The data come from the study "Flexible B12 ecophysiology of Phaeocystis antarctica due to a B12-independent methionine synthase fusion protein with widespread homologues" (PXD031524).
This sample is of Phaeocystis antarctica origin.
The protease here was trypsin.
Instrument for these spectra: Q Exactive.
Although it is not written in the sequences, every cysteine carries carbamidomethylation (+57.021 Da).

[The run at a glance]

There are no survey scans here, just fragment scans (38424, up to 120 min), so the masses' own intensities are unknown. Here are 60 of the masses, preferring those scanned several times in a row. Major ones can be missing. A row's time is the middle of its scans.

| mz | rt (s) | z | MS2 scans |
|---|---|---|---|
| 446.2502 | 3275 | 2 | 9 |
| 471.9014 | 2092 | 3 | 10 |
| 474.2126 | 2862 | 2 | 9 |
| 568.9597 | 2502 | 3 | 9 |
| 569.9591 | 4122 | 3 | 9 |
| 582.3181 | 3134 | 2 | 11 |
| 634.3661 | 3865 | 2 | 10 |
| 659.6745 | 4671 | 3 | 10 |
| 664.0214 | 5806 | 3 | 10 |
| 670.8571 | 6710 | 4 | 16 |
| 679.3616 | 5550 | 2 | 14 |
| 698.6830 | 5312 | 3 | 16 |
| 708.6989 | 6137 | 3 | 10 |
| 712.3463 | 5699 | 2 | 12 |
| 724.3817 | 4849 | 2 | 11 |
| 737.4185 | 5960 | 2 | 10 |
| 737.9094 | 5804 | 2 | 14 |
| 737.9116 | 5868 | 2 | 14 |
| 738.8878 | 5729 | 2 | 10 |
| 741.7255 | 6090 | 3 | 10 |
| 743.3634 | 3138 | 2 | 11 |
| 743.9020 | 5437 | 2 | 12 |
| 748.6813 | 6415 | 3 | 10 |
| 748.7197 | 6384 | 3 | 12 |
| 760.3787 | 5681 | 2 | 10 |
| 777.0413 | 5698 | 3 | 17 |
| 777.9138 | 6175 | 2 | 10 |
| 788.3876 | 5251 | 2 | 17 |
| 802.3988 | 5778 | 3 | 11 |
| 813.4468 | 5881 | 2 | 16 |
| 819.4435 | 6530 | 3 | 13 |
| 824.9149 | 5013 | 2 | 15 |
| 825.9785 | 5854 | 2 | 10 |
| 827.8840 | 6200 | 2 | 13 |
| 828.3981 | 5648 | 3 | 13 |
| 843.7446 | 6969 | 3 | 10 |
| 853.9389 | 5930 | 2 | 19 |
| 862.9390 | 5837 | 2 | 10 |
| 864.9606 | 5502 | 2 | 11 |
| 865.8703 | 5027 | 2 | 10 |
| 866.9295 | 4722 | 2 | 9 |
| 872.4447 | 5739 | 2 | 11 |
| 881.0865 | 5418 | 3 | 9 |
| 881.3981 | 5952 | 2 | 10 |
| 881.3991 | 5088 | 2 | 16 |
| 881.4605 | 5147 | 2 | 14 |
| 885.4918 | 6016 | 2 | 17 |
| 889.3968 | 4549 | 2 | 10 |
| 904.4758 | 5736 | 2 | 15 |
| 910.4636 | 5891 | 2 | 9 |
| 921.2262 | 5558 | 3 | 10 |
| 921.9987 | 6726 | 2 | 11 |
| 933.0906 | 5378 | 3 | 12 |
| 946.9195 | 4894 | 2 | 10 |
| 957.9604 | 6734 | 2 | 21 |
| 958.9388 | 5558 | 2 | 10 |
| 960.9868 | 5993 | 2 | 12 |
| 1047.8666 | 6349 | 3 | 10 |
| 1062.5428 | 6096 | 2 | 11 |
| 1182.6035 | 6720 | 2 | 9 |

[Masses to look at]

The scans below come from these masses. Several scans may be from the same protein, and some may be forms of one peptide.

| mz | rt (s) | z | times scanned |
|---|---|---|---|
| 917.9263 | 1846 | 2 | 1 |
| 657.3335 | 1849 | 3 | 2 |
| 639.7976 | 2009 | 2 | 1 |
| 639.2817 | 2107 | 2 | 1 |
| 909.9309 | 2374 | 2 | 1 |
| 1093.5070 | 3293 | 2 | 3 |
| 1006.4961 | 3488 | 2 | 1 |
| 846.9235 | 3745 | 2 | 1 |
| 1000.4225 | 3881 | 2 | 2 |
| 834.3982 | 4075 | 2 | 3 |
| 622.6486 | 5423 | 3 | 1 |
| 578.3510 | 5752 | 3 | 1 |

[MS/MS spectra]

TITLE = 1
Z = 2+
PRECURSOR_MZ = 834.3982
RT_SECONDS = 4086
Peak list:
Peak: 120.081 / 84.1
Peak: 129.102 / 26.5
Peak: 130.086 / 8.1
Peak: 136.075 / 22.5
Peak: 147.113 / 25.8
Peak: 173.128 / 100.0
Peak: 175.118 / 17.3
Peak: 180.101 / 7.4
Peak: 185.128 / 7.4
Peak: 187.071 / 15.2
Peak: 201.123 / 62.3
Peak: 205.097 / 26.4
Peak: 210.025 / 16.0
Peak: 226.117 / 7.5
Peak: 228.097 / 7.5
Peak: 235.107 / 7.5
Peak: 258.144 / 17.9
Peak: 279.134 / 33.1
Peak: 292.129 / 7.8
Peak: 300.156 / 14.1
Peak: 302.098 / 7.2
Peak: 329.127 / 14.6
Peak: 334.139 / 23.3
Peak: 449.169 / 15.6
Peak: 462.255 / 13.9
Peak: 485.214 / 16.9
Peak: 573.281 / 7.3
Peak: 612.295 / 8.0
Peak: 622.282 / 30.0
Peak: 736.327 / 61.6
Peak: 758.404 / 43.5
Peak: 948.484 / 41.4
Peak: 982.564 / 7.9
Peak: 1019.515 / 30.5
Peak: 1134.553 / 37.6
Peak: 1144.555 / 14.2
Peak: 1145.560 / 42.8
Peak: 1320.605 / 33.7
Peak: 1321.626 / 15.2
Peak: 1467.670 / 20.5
Assignments: a2 (173.128); immonium F (120.081); b2 (201.123); y6 (736.327); y8 (948.484); y10 (1134.553); y12 (1320.605); y9 (1019.515); y5 (622.282); y1-H2O (129.102); internal FG (205.097); y1 (147.113); internal FGE (334.139); y13 (1467.670); y2-H2O (258.144); internal FGED (449.169); internal GE (187.071); internal DAL (300.156); y4 (462.255); y1-NH3 (130.086); internal AL (185.128); internal GED (302.098)
Call: SIFGEDALVNCSVEK
Certainty: 99%

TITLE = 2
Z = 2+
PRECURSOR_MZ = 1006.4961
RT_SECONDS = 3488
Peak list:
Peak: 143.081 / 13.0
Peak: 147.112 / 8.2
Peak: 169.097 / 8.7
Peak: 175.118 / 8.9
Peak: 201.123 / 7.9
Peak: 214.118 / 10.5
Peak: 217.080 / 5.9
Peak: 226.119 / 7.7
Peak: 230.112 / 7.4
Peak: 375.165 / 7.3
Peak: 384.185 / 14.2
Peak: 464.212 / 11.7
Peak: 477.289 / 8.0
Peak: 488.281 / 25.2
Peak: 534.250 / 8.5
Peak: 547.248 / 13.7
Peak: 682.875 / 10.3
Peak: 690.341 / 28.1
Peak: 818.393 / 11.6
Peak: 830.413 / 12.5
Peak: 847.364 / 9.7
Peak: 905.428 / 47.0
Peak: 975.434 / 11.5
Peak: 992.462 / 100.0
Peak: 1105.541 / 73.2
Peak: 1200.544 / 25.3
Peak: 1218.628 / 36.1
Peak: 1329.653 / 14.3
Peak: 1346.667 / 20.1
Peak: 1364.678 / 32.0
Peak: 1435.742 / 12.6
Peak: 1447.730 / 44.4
Assignments: y9 (992.462); y10 (1105.541); y8 (905.428); y13 (1447.730); y11 (1218.628); y6 (690.341); y4 (488.281); y12-NH3 (1329.653); b5-H2O (384.185); b6-H2O (547.248); b2 (143.081); y7 (818.393); y9-NH3 (975.434); b3 (214.118); y1 (147.112); internal LS (201.123); internal TQ (230.112)
Call: AAATSYTQLLSSQSDNNIK
Certainty: 99%

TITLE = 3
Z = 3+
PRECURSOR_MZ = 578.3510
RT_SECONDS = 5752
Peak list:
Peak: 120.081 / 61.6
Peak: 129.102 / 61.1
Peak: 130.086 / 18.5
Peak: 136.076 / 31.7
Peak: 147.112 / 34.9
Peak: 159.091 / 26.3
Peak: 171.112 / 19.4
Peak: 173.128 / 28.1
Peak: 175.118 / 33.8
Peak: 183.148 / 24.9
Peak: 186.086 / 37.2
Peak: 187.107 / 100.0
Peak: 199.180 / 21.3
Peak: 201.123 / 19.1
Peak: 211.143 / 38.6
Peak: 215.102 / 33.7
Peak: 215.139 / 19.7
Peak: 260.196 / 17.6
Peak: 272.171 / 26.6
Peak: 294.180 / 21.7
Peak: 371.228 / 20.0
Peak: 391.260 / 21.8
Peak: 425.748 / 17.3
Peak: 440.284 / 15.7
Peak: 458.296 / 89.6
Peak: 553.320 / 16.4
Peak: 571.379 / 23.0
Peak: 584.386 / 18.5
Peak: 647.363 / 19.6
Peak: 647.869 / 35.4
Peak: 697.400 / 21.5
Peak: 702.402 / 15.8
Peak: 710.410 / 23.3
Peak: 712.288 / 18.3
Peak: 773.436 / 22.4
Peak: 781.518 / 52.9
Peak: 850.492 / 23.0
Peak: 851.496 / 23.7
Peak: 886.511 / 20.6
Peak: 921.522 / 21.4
Assignments: y4 (458.296); y1-H2O (129.102); y7 (781.518); y1 (147.112); b6 (710.410); y5 (571.379); y7^2+ (391.260); b3 (371.228); y1-NH3 (130.086); y2 (260.196); y4-H2O (440.284)
Call: LKEPEILEPLIPTIK
Certainty: 99%

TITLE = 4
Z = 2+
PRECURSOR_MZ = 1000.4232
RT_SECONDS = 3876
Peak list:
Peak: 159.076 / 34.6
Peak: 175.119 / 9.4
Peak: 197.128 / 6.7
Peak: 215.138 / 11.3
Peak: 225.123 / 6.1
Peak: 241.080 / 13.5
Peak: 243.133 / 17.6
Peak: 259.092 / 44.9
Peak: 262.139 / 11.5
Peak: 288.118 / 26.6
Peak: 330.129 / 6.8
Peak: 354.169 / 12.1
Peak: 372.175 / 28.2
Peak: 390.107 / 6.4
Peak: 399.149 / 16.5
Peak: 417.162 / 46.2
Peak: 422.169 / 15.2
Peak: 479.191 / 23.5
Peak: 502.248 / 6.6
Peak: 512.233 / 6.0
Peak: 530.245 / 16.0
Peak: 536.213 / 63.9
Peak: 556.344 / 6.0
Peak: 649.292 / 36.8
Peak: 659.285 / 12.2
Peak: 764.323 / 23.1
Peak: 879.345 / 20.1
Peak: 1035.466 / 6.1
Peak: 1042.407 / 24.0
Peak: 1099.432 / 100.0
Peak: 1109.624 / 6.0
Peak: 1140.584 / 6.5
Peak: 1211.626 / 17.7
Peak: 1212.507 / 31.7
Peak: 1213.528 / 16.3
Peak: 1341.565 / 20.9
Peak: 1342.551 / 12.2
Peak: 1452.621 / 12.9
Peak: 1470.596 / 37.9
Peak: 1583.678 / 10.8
Assignments: y10 (1099.432); y5 (536.213); b4 (417.162); internal EE (259.092); y13 (1470.596); y6 (649.292); b2 (159.076); y11 (1212.507); internal EEI (372.175); b3 (288.118); y9 (1042.407); y4 (479.191); y7 (764.323); y12 (1341.565); y8 (879.345); internal EI (243.133); b4-H2O (399.149); b5 (530.245); y3 (422.169); internal EE-H2O (241.080); b6 (659.285); y2 (262.139); internal EI-CO (215.138); y14 (1583.678); internal AEE (330.129); a5 (502.248); internal GGCD (390.107); internal EI-H2O (225.123); b5-H2O (512.233)
Call: SAEEIEELGYDDIGGCDK
Certainty: 99%

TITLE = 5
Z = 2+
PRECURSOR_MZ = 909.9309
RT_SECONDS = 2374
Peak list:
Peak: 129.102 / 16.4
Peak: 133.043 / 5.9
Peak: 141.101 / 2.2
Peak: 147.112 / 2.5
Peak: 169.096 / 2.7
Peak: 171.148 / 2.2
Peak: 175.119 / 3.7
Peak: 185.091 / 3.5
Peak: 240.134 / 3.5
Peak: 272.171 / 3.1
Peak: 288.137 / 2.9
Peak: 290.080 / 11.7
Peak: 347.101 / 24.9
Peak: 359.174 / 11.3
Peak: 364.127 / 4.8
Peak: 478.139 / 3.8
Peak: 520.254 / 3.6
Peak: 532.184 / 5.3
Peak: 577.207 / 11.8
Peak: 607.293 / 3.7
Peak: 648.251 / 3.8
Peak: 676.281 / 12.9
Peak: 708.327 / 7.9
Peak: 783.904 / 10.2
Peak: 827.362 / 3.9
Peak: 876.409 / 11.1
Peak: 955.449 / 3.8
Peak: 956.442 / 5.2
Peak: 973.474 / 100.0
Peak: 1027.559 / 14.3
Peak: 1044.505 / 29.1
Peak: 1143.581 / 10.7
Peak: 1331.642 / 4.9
Assignments: y9 (973.474); y10 (1044.505); internal CEG (347.101); y1-H2O (129.102); b6 (676.281); internal CE (290.080); b3 (359.174); y8 (876.409); y11 (1143.581); y6 (708.327); immonium C(cam) (133.043); y9-NH3 (956.442); y13 (1331.642); y9-H2O (955.449); internal CEGM (478.139); y5 (607.293); y4 (520.254); internal GMV (288.137); internal AP (169.096); y1 (147.112); a2 (171.148); internal AP-CO (141.101)
Call: VVCEGMVAPPATSNQMK
Certainty: 99%

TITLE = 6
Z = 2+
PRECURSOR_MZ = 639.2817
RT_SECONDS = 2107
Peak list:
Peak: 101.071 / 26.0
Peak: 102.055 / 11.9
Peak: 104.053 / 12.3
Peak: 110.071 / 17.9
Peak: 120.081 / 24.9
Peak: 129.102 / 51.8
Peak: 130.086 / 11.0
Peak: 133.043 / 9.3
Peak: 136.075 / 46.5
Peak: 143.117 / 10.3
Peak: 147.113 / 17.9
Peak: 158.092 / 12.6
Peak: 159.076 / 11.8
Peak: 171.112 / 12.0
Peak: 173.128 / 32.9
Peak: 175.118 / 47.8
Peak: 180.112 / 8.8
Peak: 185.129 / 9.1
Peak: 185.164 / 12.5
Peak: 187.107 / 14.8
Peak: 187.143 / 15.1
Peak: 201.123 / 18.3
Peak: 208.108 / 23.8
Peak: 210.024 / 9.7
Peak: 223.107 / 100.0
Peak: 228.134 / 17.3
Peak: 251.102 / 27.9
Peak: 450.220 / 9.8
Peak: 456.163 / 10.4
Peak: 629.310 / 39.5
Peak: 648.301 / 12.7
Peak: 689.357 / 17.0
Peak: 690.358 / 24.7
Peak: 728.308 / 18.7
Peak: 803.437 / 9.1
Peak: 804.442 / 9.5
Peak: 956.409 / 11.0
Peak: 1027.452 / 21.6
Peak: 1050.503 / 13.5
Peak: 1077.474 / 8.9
Assignments: a2 (223.107); y1-H2O (129.102); immonium Y (136.075); b2 (251.102); y9 (1027.452); y6 (728.308); y1 (147.113); immonium E (102.055); y1-NH3 (130.086); y8 (956.409); y4 (450.220)
Call: SYADIYDESSK
Certainty: 99%

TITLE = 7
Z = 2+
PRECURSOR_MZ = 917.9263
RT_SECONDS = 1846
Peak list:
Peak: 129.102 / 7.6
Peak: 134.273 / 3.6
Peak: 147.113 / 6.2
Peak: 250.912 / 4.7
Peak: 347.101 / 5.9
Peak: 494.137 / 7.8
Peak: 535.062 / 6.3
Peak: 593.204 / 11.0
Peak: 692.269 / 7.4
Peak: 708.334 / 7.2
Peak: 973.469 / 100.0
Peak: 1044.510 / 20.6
Relative to scan 5, the neutral mass is about 15.99 Da heavier. Recurring here: scan 5's y1, y6, y9 and y10. Moved by the same mass: that scan's b6 to 692.269.
Assignments: y9 (973.469); y10 (1044.510); internal CEGM(+15.99) (494.137); y1-H2O (129.102); b6 (692.269); y6 (708.334); y1 (147.113); internal CEG (347.101)
Call: VVCEGM(+15.99)VAPPATSNQMK
Certainty: 90%

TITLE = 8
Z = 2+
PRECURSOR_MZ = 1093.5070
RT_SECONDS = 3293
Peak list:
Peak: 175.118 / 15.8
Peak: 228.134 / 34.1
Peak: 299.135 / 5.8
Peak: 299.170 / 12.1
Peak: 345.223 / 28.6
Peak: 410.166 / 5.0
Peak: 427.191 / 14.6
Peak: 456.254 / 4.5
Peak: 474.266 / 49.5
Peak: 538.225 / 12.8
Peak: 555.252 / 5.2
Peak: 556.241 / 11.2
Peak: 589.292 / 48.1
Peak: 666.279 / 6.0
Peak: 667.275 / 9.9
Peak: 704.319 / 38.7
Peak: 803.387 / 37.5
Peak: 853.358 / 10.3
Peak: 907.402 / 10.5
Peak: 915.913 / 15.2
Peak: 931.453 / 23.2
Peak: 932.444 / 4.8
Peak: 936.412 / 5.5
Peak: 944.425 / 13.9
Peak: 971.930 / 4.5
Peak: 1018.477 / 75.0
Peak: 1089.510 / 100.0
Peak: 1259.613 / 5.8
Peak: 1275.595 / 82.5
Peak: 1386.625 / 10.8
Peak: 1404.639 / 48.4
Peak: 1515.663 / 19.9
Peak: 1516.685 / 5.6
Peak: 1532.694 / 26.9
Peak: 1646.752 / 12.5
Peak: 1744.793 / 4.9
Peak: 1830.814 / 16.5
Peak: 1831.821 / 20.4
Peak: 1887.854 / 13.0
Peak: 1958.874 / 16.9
Assignments: y10 (1089.510); y11 (1275.595); y9 (1018.477); y4 (474.266); y12 (1404.639); y5 (589.292); y6 (704.319); y7 (803.387); b2 (228.134); y3 (345.223); y13 (1532.694); y8 (931.453); y16 isotope (1831.821); y13-NH3 (1515.663); y18 (1958.874); y16 (1830.814); y1 (175.118); y16^2+ (915.913); internal PSNQ (427.191); y17^2+ (944.425); y17 (1887.854); y14 (1646.752); b3 (299.170); y12-H2O (1386.625); y16-NH3^2+ (907.402); internal PSN (299.135); y4-H2O (456.254)
Call: VQAGPSNQEWASQVDDEGLR
Certainty: 99%

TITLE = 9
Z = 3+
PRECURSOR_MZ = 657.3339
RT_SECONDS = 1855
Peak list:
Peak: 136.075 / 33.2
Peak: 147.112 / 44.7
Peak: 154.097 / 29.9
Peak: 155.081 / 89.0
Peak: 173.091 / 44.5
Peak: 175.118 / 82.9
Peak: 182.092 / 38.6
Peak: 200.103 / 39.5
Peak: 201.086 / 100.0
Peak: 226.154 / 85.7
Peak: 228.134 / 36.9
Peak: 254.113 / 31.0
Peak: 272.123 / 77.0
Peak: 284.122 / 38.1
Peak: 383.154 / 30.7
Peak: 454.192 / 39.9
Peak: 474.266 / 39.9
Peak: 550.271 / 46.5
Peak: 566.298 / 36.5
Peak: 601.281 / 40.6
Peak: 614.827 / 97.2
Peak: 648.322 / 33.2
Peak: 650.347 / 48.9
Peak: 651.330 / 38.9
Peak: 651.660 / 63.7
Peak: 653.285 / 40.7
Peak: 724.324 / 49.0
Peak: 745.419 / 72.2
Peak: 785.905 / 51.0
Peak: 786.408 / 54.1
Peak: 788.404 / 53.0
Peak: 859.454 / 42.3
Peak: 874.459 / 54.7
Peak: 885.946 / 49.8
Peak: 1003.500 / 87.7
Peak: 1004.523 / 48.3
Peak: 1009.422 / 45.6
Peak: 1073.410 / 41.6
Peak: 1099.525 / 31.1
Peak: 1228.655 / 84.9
Assignments: internal AE (201.086); y11^2+ (614.827); y9 (1003.500); internal PK (226.154); y11 (1228.655); y1 (175.118); internal AAE (272.123); y7 (745.419); precursor-NH3^3+ (651.660); y8 (874.459); y15^2+ isotope (786.408); y15^2+ (785.905); y17^2+ (885.946); b8-H2O (724.324); y12^2+ (650.347); internal AE-CO (173.091); b7-H2O (653.285); y4 (474.266); b5-NH3 (454.192); b2 (200.103); precursor-H2O^3+ (651.330); b2-H2O (182.092); y10^2+ (566.298); b3-NH3 (254.113); b4-NH3 (383.154)
Call: QAAEAAEAPKEEGTIEVAR
Certainty: 99%

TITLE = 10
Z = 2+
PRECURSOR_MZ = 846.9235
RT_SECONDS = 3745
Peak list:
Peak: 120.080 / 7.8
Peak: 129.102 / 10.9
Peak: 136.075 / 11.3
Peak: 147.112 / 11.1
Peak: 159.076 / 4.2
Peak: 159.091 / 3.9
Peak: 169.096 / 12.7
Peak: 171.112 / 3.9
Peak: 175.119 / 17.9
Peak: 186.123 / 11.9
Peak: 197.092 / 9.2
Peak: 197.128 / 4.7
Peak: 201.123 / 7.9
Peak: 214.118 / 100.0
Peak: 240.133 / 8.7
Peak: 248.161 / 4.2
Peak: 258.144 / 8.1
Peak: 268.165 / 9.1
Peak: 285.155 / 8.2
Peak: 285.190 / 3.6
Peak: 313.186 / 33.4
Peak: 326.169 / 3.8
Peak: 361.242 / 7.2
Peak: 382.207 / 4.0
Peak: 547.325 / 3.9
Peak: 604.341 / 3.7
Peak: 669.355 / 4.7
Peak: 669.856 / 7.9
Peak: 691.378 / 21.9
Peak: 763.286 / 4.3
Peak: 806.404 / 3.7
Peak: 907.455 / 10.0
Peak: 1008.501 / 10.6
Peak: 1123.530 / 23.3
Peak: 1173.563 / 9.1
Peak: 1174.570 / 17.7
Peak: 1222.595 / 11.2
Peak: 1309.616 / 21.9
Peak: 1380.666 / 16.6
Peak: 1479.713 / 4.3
Assignments: b2 (214.118); b3 (313.186); y10 (1123.530); y6 (691.378); y12 (1309.616); y13 (1380.666); a2 (186.123); y11 (1222.595); y1 (147.112); y1-H2O (129.102); y9 (1008.501); y8 (907.455); b2-NH3 (197.092); internal VAS-H2O (240.133); internal NVA (285.155); internal VAS (258.144); y3 (361.242); y14 (1479.713); internal AS (159.076); y2 (248.161); internal VA (171.112); immonium W (159.091); y4 (547.325); y5 (604.341); y7 (806.404); a3 (285.190)
Call: VNVASVDTTDSGWLTK
Certainty: 99%

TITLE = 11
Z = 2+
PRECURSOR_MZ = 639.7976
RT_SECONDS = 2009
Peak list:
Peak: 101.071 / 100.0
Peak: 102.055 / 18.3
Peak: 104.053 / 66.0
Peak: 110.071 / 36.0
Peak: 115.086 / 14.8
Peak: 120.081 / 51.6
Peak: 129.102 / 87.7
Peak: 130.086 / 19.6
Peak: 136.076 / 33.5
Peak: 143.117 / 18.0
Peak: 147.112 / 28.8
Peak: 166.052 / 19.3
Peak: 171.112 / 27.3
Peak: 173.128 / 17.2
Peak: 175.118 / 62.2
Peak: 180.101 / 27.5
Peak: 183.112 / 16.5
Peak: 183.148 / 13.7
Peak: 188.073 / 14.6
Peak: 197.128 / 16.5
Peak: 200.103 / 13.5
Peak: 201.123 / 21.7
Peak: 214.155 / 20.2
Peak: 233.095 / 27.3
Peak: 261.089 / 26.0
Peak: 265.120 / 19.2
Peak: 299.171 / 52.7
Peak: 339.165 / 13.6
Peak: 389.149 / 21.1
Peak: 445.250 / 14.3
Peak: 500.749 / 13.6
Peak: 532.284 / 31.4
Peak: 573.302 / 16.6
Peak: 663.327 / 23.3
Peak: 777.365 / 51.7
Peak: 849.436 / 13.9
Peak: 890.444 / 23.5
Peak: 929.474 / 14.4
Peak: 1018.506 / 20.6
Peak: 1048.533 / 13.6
Assignments: none made
Call: no peptide assigned

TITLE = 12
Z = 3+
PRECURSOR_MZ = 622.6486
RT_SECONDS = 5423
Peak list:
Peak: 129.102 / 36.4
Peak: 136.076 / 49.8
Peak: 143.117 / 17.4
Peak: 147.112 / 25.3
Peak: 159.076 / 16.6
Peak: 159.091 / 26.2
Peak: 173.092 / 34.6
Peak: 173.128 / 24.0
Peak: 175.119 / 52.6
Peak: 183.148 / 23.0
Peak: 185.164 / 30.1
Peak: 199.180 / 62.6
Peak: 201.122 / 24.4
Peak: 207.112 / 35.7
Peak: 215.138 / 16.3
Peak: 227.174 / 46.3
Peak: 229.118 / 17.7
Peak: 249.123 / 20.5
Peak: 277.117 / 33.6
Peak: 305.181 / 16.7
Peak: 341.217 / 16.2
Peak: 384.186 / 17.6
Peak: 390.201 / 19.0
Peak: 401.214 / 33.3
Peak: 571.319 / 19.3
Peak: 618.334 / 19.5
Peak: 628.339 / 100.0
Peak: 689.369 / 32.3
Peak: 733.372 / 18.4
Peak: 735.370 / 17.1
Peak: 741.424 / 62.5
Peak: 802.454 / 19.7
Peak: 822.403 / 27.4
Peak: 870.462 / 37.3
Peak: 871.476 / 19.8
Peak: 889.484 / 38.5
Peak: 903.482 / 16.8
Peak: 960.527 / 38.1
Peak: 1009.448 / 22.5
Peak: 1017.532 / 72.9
Assignments: y1-H2O (129.102); a2 (185.164); y1 (147.112); y6 (733.372); y8 (903.482)
Call: VLPFSDTMAGLTNEELK via the M+1 peak
Certainty: 60%

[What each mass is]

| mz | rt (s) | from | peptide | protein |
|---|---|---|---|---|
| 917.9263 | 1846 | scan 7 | VVCEGM(+15.99)VAPPATSNQMK | tRNA-binding domain-containing protein (A0A7S0HC01) |
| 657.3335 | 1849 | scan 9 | QAAEAAEAPKEEGTIEVAR | Coatomer subunit beta (A0A7S0HJB8) |
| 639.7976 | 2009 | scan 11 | unlabelled | - |
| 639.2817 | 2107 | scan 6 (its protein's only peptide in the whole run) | SYADIYDESSK | ABC1 atypical kinase-like domain-containing protein (A0A7S0E079) (rests on one peptide) |
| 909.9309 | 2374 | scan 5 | VVCEGMVAPPATSNQMK | tRNA-binding domain-containing protein (A0A7S0HC01) |
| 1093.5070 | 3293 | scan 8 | VQAGPSNQEWASQVDDEGLR | aspartate kinase (A0A7S0EUU4) |
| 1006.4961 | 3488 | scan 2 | AAATSYTQLLSSQSDNNIK | Coatomer subunit beta (A0A7S0HJB8) |
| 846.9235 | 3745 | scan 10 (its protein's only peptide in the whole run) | VNVASVDTTDSGWLTK | Thioredoxin domain-containing protein (A0A7S0DYY7) (rests on one peptide) |
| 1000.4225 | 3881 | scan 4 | SAEEIEELGYDDIGGCDK | Vesicle-fusing ATPase (A0A7S0EJ99) |
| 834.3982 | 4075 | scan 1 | SIFGEDALVNCSVEK | Coatomer subunit beta (A0A7S0HJB8) |
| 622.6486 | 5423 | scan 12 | VLPFSDTMAGLTNEELK via the M+1 peak (uncertain) | Vesicle-fusing ATPase (A0A7S0EJ99), if the peptide is right |
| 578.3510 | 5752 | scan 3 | LKEPEILEPLIPTIK | Coatomer subunit beta (A0A7S0HJB8) |

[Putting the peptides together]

- Scans 1, 2, 3 and 9: 4 peptides of Coatomer subunit beta (PANT1444_LOCUS6532, A0A7S0HJB8). These scans cover residues 145-159, 298-316, 657-675 and 915-929 of its 962 residues.